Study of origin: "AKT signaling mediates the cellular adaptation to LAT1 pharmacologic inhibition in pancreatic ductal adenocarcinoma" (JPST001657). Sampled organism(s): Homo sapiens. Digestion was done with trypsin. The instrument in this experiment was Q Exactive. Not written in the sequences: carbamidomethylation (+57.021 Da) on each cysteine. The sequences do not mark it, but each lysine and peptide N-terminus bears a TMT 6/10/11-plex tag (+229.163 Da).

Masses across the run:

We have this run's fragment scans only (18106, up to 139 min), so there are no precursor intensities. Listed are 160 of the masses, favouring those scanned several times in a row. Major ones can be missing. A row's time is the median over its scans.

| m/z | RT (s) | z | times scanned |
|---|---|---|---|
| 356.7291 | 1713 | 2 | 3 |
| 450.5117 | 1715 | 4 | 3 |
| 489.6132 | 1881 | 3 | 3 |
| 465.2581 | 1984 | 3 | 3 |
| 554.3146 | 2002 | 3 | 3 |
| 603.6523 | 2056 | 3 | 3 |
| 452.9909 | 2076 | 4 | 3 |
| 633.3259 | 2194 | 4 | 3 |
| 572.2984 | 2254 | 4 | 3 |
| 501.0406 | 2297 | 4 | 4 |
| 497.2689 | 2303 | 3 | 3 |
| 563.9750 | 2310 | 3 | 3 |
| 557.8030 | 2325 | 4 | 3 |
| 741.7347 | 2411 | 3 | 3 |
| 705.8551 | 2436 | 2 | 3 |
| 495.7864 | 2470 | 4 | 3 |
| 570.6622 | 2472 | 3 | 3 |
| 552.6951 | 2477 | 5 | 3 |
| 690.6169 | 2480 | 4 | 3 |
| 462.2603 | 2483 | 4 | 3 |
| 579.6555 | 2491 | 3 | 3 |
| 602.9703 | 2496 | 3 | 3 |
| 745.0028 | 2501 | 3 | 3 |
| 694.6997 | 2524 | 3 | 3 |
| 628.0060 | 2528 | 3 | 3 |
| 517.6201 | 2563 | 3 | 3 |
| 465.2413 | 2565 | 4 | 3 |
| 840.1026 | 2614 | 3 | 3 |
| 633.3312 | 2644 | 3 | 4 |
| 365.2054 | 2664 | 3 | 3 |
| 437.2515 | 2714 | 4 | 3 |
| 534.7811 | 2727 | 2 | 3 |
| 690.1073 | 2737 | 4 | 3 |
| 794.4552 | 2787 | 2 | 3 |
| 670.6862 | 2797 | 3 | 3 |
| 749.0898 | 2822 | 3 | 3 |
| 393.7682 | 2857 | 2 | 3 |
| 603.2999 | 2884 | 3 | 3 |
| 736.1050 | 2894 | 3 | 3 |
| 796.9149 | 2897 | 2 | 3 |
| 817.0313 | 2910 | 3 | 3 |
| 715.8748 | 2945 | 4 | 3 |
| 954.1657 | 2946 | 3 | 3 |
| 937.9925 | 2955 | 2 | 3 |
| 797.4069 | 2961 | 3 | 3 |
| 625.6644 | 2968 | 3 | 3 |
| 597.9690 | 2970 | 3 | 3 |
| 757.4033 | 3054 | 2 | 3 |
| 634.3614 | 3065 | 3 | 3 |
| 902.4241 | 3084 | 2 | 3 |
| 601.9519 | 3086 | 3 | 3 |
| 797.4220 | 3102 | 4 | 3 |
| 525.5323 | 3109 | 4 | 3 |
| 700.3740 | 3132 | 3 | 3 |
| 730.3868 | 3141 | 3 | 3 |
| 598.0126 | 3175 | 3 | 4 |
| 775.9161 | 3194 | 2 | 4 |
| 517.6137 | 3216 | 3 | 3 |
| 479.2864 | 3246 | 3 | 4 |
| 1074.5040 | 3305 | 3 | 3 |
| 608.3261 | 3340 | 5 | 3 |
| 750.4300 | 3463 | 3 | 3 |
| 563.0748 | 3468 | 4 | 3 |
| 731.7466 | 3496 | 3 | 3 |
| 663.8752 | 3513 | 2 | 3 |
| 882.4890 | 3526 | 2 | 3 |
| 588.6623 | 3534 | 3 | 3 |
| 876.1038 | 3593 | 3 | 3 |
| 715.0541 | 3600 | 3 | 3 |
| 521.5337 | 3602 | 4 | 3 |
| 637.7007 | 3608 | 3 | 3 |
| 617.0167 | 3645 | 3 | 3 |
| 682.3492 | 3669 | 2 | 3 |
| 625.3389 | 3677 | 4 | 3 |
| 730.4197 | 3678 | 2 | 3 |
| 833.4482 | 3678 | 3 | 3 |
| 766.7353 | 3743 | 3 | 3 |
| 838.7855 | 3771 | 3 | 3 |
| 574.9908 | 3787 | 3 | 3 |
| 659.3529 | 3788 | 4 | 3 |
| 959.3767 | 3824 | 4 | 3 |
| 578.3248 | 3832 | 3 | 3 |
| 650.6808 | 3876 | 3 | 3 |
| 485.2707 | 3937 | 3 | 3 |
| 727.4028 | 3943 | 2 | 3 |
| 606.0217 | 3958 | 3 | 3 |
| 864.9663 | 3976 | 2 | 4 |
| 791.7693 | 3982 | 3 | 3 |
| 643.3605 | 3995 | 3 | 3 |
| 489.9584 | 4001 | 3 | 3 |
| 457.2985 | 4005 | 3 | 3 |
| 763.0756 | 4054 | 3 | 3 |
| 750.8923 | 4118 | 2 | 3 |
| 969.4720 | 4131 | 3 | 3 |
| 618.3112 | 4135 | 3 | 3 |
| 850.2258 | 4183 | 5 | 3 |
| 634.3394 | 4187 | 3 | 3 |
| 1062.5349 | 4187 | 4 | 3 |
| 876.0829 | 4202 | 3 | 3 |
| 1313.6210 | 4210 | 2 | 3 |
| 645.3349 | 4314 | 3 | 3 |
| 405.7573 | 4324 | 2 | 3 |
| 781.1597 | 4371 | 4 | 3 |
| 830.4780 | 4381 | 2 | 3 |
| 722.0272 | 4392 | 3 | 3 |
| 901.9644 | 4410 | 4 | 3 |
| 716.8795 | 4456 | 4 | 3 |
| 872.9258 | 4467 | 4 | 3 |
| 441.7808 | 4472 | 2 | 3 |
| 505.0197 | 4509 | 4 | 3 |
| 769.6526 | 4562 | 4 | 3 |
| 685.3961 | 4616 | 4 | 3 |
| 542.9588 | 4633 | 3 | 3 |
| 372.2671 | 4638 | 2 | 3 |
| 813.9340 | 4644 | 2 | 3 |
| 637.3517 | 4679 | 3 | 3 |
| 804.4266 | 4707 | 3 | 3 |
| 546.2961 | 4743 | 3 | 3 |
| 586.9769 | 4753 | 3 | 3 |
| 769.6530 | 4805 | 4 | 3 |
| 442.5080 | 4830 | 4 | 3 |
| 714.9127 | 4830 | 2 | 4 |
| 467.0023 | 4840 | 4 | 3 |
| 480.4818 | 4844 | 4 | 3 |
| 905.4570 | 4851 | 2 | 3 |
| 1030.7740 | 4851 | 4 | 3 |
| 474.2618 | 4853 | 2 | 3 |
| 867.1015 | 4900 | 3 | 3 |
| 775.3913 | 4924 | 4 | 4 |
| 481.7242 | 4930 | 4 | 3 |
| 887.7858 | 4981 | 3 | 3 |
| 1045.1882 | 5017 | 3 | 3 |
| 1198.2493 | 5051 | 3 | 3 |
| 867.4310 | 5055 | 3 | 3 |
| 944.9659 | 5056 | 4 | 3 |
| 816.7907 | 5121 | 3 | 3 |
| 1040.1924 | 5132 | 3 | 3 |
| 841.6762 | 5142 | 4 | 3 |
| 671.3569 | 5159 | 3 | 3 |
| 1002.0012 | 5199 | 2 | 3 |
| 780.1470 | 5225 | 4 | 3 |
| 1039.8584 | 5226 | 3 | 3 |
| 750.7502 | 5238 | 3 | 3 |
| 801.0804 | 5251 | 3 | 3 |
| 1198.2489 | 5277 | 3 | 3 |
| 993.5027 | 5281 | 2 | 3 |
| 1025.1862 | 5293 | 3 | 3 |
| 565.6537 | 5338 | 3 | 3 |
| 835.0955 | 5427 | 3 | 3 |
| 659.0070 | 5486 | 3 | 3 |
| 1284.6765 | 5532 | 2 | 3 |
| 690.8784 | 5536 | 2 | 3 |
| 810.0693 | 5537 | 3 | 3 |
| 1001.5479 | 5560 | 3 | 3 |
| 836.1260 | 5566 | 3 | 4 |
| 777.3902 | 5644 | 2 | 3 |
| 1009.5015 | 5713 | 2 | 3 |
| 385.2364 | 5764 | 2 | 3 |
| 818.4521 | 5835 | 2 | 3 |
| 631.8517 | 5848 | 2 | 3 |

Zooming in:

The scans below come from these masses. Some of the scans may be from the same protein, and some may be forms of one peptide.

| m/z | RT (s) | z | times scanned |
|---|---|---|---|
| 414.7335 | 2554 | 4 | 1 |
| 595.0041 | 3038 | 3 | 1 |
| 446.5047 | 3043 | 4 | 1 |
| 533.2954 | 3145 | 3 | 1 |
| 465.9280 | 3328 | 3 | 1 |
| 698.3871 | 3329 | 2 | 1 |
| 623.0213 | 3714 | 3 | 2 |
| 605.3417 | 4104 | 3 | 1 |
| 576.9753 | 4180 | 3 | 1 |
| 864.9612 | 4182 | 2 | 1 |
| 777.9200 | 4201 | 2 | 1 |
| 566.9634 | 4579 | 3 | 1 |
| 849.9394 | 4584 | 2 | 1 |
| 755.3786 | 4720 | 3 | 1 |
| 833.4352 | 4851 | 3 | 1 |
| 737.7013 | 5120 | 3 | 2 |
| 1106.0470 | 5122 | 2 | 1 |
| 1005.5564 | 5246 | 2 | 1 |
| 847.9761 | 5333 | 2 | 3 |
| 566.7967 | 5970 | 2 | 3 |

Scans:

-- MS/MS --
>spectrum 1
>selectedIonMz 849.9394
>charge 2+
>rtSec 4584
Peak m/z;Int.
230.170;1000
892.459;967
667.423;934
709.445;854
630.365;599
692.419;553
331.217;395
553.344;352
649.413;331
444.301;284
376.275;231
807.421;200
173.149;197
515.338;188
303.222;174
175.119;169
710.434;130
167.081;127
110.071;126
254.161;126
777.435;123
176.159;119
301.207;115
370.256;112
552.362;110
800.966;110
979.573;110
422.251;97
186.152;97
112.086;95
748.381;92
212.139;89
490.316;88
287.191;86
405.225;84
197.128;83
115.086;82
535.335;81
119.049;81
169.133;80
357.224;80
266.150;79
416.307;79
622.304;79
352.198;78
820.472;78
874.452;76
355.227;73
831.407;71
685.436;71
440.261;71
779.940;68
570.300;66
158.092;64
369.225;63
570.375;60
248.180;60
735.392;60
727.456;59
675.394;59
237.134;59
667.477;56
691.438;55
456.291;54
Proposed sequence: TLADFDPRVS(ph)IR 99%
Protein: Ephrin type-A receptor 2 (EPHA2, P29317)
Identified fragments:
immonium R-NH3	112.086
y1-NH3	158.092
y1	175.119
whole tag	230.170
a1	303.222
b1	331.217
y6-H3PO4++	355.227
y3-H3PO4	357.224
a2	416.307
b2	444.301
y4-H3PO4	456.291
b3	515.338
b4	630.365
y6-H3PO4	709.445
b5	777.435
y6	807.421
b6-H2O	874.452
b6	892.459

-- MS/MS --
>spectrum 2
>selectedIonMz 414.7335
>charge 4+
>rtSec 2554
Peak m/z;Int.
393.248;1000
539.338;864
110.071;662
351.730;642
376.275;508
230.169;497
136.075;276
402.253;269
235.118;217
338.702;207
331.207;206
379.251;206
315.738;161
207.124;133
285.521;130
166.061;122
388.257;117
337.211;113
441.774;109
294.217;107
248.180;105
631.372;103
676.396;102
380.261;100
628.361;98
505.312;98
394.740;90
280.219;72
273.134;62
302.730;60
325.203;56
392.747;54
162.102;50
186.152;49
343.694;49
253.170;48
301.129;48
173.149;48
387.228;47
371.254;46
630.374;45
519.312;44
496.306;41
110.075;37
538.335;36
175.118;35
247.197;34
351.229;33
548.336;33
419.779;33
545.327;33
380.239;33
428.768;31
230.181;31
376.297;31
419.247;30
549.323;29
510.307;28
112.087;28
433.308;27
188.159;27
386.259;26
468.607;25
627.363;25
Proposed sequence: KDT(ph)PHYK 99%
Protein: Protein scribble homolog (SCRIB, Q14160)
Identified fragments:
immonium H	110.071
immonium Y	136.075
int. PH-CO	207.124
whole tag	230.169
int. PH	235.118
int. HY-CO	273.134
b1++	294.217
int. HY	301.129
y3++	338.702
b2++	351.730
y1	376.275
y4++	387.228
b3-H3PO4++	393.248
b4-H3PO4++	441.774
b5-H3PO4++	510.307
y2	539.338
y3	676.396

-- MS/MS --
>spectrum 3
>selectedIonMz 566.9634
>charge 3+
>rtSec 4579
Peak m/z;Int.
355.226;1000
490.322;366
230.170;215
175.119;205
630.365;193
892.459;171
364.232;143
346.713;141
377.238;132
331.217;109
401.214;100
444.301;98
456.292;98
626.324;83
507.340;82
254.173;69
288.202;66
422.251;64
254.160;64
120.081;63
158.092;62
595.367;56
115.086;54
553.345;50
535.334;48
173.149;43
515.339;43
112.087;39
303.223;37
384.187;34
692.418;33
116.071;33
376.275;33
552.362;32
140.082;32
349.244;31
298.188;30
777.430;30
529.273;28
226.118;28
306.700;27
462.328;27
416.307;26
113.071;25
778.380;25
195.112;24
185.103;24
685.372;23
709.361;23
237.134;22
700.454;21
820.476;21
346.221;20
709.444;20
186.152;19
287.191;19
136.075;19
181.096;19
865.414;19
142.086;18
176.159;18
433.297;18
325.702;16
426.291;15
Same neutral mass as scan 1, at another charge and at about the same time. The peaks in common include scan 1's b1, b2, b3, b4, b5, b6 and y1.
Proposed sequence: TLADFDPRVS(ph)IR 99%
Protein: Ephrin type-A receptor 2 (EPHA2, P29317)
Identified fragments:
immonium R-NH3	112.087
immonium F	120.081
y1-NH3	158.092
y1	175.119
whole tag	230.170
int. PR	254.160
y2	288.202
a1	303.223
y5-H3PO4++	306.700
b1	331.217
y6-H3PO4++	355.226
a2	416.307
b2-H2O	426.291
b2	444.301
y4-H3PO4	456.292
b3	515.339
b4	630.365
y6-H3PO4	709.444
b5	777.430
b6	892.459

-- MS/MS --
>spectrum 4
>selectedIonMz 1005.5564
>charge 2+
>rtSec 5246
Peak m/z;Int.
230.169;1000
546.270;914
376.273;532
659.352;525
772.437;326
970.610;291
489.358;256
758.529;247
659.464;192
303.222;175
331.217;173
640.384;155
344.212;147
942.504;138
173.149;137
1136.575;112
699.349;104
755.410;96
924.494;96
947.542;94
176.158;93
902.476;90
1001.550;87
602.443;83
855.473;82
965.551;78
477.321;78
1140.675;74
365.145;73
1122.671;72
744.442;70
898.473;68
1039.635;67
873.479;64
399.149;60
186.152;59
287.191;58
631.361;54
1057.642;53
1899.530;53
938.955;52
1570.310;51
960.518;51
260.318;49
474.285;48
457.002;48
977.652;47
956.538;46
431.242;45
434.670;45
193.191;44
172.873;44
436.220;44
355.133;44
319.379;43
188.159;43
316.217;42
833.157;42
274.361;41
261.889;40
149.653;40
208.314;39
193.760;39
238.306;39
Proposed sequence: NSDLLTS(ph)PDVGLLK 80% or NSDLLT(ph)SPDVGLLK 10%
Same sequence; the site is what is uncertain.
Protein: Transcription factor Jun (JUN, P05412)
Identified fragments, taking the likeliest candidate:
whole tag	230.169
a1	316.217
b1	344.212
y1	376.273
b2	431.242
y2	489.358
b3	546.270
y3	602.443
a4	631.361
b4	659.352
y4	659.464
a5	744.442
b5-NH3	755.410
y5	758.529
b5	772.437
b6-H2O	855.473
b6	873.479
b7-H3PO4	942.504
y7	970.610
y8-H3PO4	1039.635
y9-H3PO4	1140.675

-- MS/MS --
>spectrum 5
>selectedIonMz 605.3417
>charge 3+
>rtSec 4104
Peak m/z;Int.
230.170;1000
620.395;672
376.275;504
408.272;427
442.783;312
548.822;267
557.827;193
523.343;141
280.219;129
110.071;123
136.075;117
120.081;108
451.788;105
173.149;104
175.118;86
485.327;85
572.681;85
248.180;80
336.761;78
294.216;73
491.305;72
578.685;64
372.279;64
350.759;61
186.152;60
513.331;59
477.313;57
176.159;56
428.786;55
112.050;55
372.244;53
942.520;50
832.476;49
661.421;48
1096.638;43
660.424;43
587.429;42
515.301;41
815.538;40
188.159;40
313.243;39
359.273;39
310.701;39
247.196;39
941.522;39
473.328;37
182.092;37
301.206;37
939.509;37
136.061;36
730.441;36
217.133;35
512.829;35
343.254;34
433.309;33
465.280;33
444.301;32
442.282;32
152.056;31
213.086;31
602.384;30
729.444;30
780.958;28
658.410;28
Proposed sequence: KLDS(ph)PDPFK 99%
Protein: Epidermal growth factor receptor substrate 15 (EPS15, P42566)
Identified fragments:
immonium F	120.081
int. PD	213.086
whole tag	230.170
b1++	294.216
y3++	310.701
b2++	350.759
y1	376.275
b3++	408.272
b4-H3PO4++	442.783
b5-H3PO4++	491.305
y2	523.343
b6-H3PO4++	548.822
prec-H3PO4+++	572.681
b1	587.429
y3-H2O	602.384
y3	620.395
b3	815.538
y5	832.476
b6-H3PO4	1096.638

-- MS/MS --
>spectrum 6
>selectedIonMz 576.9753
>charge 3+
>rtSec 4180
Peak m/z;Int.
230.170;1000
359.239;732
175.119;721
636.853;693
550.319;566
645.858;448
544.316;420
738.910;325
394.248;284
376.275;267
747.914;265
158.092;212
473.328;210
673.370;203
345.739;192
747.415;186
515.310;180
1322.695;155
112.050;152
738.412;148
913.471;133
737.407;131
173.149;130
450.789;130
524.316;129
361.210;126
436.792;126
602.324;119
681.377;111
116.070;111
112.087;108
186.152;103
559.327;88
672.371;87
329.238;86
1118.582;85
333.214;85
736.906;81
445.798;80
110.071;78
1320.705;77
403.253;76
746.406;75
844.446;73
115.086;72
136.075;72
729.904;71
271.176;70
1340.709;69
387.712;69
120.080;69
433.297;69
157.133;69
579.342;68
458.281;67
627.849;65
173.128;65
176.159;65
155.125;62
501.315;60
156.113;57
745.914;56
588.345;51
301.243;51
Proposed sequence: MKS(ph)LEQDALR 99%
Protein: Protein scribble homolog (SCRIB, Q14160)
Identified fragments:
immonium R-NH3	112.087
y1-NH3	158.092
y1	175.119
whole tag	230.170
y2-NH3	271.176
a1	333.214
y3	359.239
b1	361.210
b3-H3PO4++	394.248
b4-H3PO4++	450.789
b5-H3PO4++	515.310
prec-H3PO4+++	544.316
b6-H3PO4++	579.342
y5	602.324
b7-H3PO4++	636.853
b8-H3PO4++	672.371
y7	844.446
y8-H3PO4	913.471

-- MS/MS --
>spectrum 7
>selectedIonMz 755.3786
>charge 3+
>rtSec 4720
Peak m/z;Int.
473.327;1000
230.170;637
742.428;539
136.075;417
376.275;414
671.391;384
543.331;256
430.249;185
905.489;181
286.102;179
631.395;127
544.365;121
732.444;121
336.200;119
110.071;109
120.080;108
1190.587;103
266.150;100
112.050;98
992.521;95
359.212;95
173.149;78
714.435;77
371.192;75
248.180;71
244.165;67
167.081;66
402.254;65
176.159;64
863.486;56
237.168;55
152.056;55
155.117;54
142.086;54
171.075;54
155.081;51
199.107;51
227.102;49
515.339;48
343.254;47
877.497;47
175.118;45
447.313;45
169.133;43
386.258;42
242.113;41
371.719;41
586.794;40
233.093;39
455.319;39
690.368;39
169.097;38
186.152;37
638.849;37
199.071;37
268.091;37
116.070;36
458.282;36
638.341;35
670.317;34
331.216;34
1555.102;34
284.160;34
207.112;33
Proposed sequence: EAIQAYSES(ph)LMTSAPK 95%
Protein: Isoform 1 of Scavenger receptor class B member 1 (SCARB1, Q8WTV0-2) (or a close relative)
Identified fragments:
immonium Y	136.075
int. AP	169.097
whole tag	230.170
int. MT	233.093
y2++	237.168
a1	331.216
b1	359.212
y1	376.275
a2	402.254
b2	430.249
y2-H2O	455.319
y2	473.327
a3	515.339
b3	543.331
y3	544.365
y4	631.395
b4	671.391
y5-H2O	714.435
y5	732.444
b5	742.428
y6	863.486
a6	877.497
b6	905.489
b7	992.521
b9-H3PO4	1190.587

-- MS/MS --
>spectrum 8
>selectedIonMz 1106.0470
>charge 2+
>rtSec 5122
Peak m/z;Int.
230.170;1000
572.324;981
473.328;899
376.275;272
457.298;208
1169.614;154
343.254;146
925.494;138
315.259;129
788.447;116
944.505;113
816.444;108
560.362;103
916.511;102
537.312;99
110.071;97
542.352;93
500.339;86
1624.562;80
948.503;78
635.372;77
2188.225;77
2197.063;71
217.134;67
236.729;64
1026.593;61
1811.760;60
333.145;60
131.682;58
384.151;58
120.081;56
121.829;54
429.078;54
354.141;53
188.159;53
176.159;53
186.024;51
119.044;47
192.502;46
Proposed sequence: LNDPFQPFPGNDS(ph)PK 99%
Protein: Epidermal growth factor receptor substrate 15 (EPS15, P42566)
Identified fragments:
immonium F	120.081
whole tag	230.170
a1	315.259
b1	343.254
y1	376.275
int. PGND	384.151
b2	457.298
y2	473.328
y3-H3PO4	542.352
b3	572.324
a5	788.447
b5	816.444
a6	916.511
y7-H3PO4	925.494
b6	944.505
y9-H3PO4	1169.614

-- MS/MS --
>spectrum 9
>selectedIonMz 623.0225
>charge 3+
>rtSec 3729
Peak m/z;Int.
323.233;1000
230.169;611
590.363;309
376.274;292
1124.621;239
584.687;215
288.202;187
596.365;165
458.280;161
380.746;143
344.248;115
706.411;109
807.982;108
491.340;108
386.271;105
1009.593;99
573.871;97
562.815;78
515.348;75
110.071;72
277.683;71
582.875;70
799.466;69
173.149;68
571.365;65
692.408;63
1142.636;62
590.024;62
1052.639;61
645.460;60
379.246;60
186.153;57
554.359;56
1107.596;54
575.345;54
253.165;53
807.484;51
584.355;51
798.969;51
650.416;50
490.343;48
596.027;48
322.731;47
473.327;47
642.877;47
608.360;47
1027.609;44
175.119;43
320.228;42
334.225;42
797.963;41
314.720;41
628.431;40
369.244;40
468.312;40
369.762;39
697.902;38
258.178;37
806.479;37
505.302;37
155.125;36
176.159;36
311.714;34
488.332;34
Proposed sequence: RVS(ph)LVGADDLRK 99%
Protein: Protein scribble homolog (SCRIB, Q14160)
Identified fragments:
whole tag	230.169
y2-NH3++	258.178
b3-H3PO4++	277.683
y3-NH3++	314.720
y3++	323.233
b4-H3PO4++	334.225
y1	376.274
y4++	380.746
b1	386.271
b2-NH3	468.312
b8-H3PO4++	505.302
y2-NH3	515.348
b3-H3PO4	554.359
b9-H3PO4++	562.815
prec-H3PO4+++	590.363
y9++	608.360
y3-NH3	628.431
y10-H3PO4++	642.877
y3	645.460
y11-H3PO4++	692.408
b8-H3PO4	1009.593
b9-H3PO4	1124.621

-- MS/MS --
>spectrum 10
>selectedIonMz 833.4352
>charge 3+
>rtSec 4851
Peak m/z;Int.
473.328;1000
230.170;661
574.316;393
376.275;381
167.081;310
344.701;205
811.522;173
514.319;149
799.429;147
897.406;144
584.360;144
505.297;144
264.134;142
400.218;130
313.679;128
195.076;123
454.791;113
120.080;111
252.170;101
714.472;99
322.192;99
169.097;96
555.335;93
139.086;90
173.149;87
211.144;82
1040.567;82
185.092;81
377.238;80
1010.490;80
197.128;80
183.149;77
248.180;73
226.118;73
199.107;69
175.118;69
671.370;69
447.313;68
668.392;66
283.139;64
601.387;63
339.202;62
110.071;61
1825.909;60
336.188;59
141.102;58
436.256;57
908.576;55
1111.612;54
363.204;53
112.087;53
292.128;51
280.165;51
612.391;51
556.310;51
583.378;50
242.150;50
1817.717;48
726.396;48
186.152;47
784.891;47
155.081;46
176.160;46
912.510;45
Proposed sequence: FQS(ph)PQIQATIS(ph)PPLQPK 85% or FQS(ph)PQIQAT(ph)ISPPLQPK 15%
Same sequence; the site is what is uncertain.
Protein: ATP-dependent RNA helicase DHX29 (DHX29, Q7Z478)
Identified fragments, taking the likeliest candidate:
immonium F	120.080
int. PL-CO	183.149
int. PL	211.144
int. PQ	226.118
whole tag	230.170
int. QI	242.150
int. PQI	339.202
y1	376.275
b1	377.238
int. PPLQ	436.256
y6++	454.791
y2	473.328
b2	505.297
b3-H3PO4	574.316
y3-H2O	583.378
y3-NH3	584.360
y3	601.387
b4-H3PO4	671.370
y4	714.472
b5-H3PO4	799.429
y5	811.522
b5	897.406
y6	908.576
b6-H3PO4	912.510
b6	1010.490
b7-H3PO4	1040.567
b8-H3PO4	1111.612

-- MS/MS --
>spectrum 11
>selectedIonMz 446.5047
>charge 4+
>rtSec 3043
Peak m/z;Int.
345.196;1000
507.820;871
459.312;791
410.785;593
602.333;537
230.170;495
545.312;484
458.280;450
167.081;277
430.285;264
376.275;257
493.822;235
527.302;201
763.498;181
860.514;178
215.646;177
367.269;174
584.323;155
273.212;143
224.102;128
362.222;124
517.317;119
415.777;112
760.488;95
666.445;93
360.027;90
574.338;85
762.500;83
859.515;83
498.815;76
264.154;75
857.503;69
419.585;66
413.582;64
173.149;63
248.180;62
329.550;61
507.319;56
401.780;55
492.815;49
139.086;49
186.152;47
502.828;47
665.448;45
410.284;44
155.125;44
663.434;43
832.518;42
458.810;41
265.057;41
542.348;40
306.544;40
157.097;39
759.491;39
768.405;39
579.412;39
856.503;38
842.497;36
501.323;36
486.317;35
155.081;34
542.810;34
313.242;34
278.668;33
Proposed sequence: DISGPS(ph)PSKK 95%
Protein: Methylthioribulose-1-phosphate dehydratase (APIP, Q96GX9)
Identified fragments:
int. GP	155.081
whole tag	230.170
int. PS(ph)	265.057
y4+++	306.544
b1	345.196
y2++	367.269
y1	376.275
y3-H2O++	401.780
y3++	410.785
a2	430.285
b2	458.280
y4++	459.312
y5-H3PO4++	493.822
a3	517.317
b3-H2O	527.302
y6-H3PO4++	542.348
y5++	542.810
b3	545.312
a4	574.338
b4-H2O	584.323
b4	602.333
b6-H3PO4	768.405

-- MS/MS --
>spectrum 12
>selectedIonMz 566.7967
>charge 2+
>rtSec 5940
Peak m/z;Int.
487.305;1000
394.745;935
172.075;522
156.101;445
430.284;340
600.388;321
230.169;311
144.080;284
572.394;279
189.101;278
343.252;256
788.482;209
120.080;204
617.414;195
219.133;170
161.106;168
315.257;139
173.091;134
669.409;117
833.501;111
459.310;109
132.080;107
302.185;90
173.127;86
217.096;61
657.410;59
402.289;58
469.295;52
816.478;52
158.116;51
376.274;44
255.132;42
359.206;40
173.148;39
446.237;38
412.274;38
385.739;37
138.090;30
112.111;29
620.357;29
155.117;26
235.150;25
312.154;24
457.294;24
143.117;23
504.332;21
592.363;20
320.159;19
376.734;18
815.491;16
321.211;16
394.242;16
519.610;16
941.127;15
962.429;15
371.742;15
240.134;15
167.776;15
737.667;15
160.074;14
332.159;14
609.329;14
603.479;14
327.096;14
Proposed sequence: none found

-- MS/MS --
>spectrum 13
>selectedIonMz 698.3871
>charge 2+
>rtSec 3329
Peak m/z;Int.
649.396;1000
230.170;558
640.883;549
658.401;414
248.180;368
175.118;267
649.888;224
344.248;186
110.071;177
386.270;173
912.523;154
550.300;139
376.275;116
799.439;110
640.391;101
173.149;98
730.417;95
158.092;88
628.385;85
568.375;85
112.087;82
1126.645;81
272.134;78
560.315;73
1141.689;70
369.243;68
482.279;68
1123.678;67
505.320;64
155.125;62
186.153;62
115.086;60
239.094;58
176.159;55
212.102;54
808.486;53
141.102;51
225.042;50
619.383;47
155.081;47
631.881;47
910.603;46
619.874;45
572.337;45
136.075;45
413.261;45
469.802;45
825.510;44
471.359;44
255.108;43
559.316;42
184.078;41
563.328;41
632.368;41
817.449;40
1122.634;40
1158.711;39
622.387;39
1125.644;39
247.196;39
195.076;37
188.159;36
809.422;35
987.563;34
Proposed sequence: RIS(ph)AVSLANR 98%
Protein: ATP-dependent RNA helicase DHX29 (DHX29, Q7Z478)
Identified fragments:
immonium R-NH3	112.087
y1-NH3	158.092
y1	175.118
whole tag	230.170
y2-NH3	272.134
b1	386.270
b6-H3PO4++	413.261
b7-H3PO4++	469.802
a2	471.359
b8-H3PO4++	505.320
y5	560.315
b3-H3PO4	568.375
prec-H3PO4++	649.396
y7	730.417
y8-H3PO4	799.439
b6-H3PO4	825.510
y9-H3PO4	912.523
b9-H3PO4	1123.678

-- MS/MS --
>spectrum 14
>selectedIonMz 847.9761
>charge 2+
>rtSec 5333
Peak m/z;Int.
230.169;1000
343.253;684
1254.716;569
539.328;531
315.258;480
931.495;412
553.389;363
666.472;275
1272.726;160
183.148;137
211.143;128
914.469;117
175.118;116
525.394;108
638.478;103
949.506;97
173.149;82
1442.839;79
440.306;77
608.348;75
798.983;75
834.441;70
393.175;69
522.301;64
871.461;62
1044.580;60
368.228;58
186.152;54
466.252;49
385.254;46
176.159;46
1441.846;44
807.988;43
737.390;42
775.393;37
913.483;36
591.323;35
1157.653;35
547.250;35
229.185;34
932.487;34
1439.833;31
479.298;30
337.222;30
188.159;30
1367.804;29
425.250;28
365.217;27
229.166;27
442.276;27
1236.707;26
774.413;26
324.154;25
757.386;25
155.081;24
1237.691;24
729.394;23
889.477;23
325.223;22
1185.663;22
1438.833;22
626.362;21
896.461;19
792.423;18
Proposed sequence: LPLLPPES(ph)PGPLR 99%
Protein: Protein scribble homolog (SCRIB, Q14160)
Identified fragments:
int. PG	155.081
y1	175.118
int. PL-CO	183.148
int. PL	211.143
whole tag	230.169
a1	315.258
int. PPE	324.154
b1	343.253
int. PGPL	365.217
y3-NH3	368.228
y3	385.254
y4-NH3	425.250
b2	440.306
y4	442.276
y9-H3PO4++	466.252
y5-NH3	522.301
a3	525.394
y5	539.328
b3	553.389
y6-H3PO4	608.348
a4	638.478
b4	666.472
y7-H3PO4	737.390
prec-H3PO4++	798.983
y8-H3PO4	834.441
y9-H3PO4	931.495
y10-H3PO4	1044.580
y11-H3PO4	1157.653
y12-H3PO4	1254.716

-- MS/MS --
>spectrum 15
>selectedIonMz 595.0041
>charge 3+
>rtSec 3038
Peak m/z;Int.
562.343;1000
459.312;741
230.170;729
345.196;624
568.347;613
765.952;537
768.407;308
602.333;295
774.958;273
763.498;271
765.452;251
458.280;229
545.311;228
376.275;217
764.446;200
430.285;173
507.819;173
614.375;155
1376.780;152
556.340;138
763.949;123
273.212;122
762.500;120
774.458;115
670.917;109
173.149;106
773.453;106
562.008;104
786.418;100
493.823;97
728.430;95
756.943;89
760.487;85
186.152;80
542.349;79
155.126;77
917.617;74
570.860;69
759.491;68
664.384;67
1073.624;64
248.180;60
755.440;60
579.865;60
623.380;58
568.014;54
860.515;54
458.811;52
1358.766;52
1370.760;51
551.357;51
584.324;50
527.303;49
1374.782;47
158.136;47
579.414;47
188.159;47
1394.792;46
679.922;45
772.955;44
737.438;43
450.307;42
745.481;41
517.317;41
Same neutral mass as scan 11, in a different charge state and at about the same time. Recurring here: scan 11's b1, b2, b3, b4, y1 and y4++.
Proposed sequence: DISGPS(ph)PSKK 98%
Protein: Methylthioribulose-1-phosphate dehydratase (APIP, Q96GX9)
Identified fragments:
whole tag	230.170
b1	345.196
y1	376.275
a2	430.285
y4-H2O++	450.307
b2	458.280
y4++	459.312
y5-H3PO4++	493.823
a3	517.317
b3-H2O	527.303
y6-H3PO4++	542.349
b3	545.311
prec-H3PO4+++	562.343
y7-H3PO4++	570.860
b4-H2O	584.324
b4	602.333
y8-H3PO4++	614.375
y9-H3PO4++	670.917
b6-H3PO4	768.407
y4	917.617

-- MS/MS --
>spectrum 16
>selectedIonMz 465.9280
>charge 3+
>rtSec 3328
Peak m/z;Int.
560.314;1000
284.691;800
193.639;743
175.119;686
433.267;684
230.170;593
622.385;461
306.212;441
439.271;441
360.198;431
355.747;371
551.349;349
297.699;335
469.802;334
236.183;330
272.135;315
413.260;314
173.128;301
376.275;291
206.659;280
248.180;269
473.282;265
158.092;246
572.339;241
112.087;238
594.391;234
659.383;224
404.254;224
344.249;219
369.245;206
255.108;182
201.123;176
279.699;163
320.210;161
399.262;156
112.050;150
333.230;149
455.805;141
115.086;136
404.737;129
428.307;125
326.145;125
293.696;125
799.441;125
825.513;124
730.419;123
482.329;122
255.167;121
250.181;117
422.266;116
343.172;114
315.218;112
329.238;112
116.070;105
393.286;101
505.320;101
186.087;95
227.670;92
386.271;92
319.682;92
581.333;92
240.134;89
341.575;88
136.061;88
Same neutral mass as scan 13, at another charge and at about the same time. The peaks in common include that scan's b1, y1, y5 and y7.
Proposed sequence: RIS(ph)AVSLANR 99%
Protein: ATP-dependent RNA helicase DHX29 (DHX29, Q7Z478)
Identified fragments:
immonium R-NH3	112.087
y1-NH3	158.092
int. SL-CO	173.128
y1	175.119
int. AN	186.087
b1++	193.639
int. SL	201.123
whole tag	230.170
b2++	250.181
y2-NH3	272.135
b3-H3PO4++	284.691
b4-H3PO4++	320.210
y3-NH3	343.172
y3	360.198
b1	386.271
b6-H3PO4++	413.260
prec-H3PO4+++	433.267
b7-H3PO4++	469.802
y4	473.282
b2-NH3	482.329
b8-H3PO4++	505.320
y5	560.314
y6	659.383
y7	730.419
y8-H3PO4	799.441
b6-H3PO4	825.513

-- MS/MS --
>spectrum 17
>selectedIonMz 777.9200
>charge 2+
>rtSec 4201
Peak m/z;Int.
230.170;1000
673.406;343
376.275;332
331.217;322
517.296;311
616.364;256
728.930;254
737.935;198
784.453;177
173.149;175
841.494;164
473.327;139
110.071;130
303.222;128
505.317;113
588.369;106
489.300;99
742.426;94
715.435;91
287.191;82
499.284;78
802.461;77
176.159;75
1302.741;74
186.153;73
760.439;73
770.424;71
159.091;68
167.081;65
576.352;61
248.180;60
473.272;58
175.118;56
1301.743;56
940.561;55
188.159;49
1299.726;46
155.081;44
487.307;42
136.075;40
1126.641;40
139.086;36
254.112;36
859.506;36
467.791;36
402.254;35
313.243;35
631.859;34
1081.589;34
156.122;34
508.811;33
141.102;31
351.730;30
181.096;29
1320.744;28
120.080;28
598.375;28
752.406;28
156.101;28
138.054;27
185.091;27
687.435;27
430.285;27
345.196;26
Proposed sequence: TWVVS(ph)PAEK 99%
Protein: Epidermal growth factor receptor substrate 15 (EPS15, P42566)
Identified fragments:
immonium W	159.091
whole tag	230.170
a1	303.222
b1	331.217
y1	376.275
y2-H2O	487.307
a2	489.300
b2-H2O	499.284
y2	505.317
b2	517.296
y3	576.352
a3	588.369
b3	616.364
y4	673.406
a4	687.435
b4	715.435
prec-H3PO4++	728.930
y5-H3PO4	742.426
b5-H3PO4	784.453
y6-H3PO4	841.494
y7-H3PO4	940.561
b8-H3PO4	1081.589
y8-H3PO4	1126.641

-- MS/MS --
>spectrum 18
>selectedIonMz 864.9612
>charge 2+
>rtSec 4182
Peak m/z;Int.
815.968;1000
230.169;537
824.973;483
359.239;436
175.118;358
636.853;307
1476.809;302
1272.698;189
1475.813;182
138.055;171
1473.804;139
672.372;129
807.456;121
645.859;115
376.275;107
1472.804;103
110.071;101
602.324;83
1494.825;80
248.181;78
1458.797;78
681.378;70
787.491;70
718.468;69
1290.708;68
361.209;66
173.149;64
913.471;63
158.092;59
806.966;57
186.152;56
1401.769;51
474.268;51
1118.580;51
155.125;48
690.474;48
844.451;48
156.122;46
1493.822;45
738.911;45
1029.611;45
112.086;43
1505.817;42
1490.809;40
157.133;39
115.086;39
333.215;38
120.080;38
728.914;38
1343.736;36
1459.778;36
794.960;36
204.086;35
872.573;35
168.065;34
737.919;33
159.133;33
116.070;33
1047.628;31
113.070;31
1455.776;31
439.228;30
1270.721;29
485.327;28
The same neutral mass as scan 6, in a different charge state and at about the same time. The peaks in common include scan 6's b1, y1, y3, y5 and y7.
Proposed sequence: MKS(ph)LEQDALR 99%
Protein: Protein scribble homolog (SCRIB, Q14160)
Identified fragments:
immonium R-NH3	112.086
y1-NH3	158.092
y1	175.118
whole tag	230.169
a1	333.215
y3	359.239
b1	361.209
y4	474.268
y5	602.324
b7-H3PO4++	636.853
b8-H3PO4++	672.372
a2	690.474
b2	718.468
b9-H3PO4++	728.914
b3-H3PO4	787.491
prec-H3PO4++	815.968
y7	844.451
y8-H3PO4	913.471
b5-H3PO4	1029.611
y9-H3PO4	1270.721
b7-H3PO4	1272.698
b8-H3PO4	1343.736

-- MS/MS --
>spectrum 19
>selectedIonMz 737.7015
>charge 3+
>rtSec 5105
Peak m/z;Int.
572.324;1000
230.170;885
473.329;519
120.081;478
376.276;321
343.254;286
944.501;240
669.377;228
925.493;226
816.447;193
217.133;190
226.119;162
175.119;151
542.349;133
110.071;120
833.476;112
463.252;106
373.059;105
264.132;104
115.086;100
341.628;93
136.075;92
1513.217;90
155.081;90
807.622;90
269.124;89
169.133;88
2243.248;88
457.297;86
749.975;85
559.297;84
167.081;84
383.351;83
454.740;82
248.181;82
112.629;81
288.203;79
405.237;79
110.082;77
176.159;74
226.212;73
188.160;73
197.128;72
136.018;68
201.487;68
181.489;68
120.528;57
The same neutral mass as scan 8, at another charge and at about the same time. The peaks in common include that scan's b1, b2, b3, b5, b6, y1 and y2.
Proposed sequence: LNDPFQPFPGNDS(ph)PK 99%
Protein: Epidermal growth factor receptor substrate 15 (EPS15, P42566)
Identified fragments:
immonium F	120.081
int. PG	155.081
int. QP	226.119
whole tag	230.170
int. PGN	269.124
b1	343.254
y1	376.276
b2	457.297
y7-H3PO4++	463.252
y2	473.329
y3-H3PO4	542.349
b3	572.324
b4	669.377
b5	816.447
y7-H3PO4	925.493
b6	944.501

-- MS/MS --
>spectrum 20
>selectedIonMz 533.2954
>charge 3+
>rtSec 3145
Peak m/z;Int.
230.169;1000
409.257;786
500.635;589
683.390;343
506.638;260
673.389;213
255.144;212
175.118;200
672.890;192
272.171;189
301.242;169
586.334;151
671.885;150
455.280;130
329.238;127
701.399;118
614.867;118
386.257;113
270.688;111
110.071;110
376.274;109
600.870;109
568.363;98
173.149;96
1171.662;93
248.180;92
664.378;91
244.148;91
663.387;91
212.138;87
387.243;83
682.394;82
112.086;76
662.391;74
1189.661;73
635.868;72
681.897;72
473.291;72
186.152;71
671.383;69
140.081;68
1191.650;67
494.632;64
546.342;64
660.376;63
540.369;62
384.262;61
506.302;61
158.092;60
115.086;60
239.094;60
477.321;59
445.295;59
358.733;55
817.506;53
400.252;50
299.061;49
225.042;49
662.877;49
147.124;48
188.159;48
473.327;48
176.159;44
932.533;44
Proposed sequence: VGS(ph)LDTSKPR 99%
Protein: Proton-associated sugar transporter A (SLC45A1, Q9Y2W3)
Identified fragments:
immonium R-NH3	112.086
y1-NH3	158.092
y1	175.118
whole tag	230.169
y2-NH3	255.144
y2	272.171
a1	301.242
b1	329.238
y4++	358.733
b2	386.257
y5-H2O++	400.252
y5++	409.257
int. SK	445.295
b3-H3PO4	455.280
prec-H3PO4+++	500.635
int. TSK	546.342
b4-H3PO4	568.363
y9-H3PO4++	586.334
b8-H3PO4++	614.867
b9-H3PO4++	663.387
b5-H3PO4	683.390
y5	817.506
y6	932.533
y9-H3PO4	1171.662

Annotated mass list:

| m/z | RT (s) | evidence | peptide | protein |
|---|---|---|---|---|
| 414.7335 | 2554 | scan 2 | KDT(ph)PHYK | SCRIB |
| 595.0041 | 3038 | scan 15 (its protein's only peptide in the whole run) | DISGPS(ph)PSKK | APIP (rests on one peptide) |
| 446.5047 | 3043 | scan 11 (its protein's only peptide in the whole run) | DISGPS(ph)PSKK | APIP (rests on one peptide) |
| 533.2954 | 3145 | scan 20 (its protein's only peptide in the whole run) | VGS(ph)LDTSKPR | SLC45A1 (rests on one peptide) |
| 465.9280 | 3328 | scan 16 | RIS(ph)AVSLANR | DHX29 |
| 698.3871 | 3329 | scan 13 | RIS(ph)AVSLANR | DHX29 |
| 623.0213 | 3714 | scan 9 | RVS(ph)LVGADDLRK | SCRIB |
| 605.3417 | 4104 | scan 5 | KLDS(ph)PDPFK | EPS15 |
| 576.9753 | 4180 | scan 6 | MKS(ph)LEQDALR | SCRIB |
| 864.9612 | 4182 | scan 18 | MKS(ph)LEQDALR | SCRIB |
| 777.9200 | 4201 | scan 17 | TWVVS(ph)PAEK | EPS15 |
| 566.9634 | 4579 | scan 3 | TLADFDPRVS(ph)IR | EPHA2 |
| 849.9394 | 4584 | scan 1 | TLADFDPRVS(ph)IR | EPHA2 |
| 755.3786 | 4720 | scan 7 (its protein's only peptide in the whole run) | EAIQAYSES(ph)LMTSAPK | SCARB1 (or a close relative) (rests on one peptide) |
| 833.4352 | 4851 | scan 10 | FQS(ph)PQIQATIS(ph)PPLQPK (site uncertain) | DHX29 |
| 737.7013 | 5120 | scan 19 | LNDPFQPFPGNDS(ph)PK | EPS15 |
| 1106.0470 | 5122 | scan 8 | LNDPFQPFPGNDS(ph)PK | EPS15 |
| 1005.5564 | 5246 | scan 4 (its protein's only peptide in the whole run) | NSDLLTS(ph)PDVGLLK (site uncertain) | JUN (rests on one peptide) |
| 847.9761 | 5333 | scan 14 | LPLLPPES(ph)PGPLR | SCRIB |
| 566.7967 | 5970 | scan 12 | unlabelled | - |

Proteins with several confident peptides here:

- Scans 2, 6, 9, 14 and 18: 4 peptides of Protein scribble homolog (SCRIB, Q14160). These scans cover residues 605-611, 846-858, 1376-1387 and 1506-1515 of its 1655 residues.
- Scans 5, 8, 17 and 19: 3 peptides of Epidermal growth factor receptor substrate 15 (EPS15, P42566). These scans cover residues 217-225 and 793-816 of its 896 residues.
- Scans 10, 13 and 16: 2 peptides of ATP-dependent RNA helicase DHX29 (DHX29, Q7Z478). These scans cover residues 190-206 and 632-641 of its 1369 residues.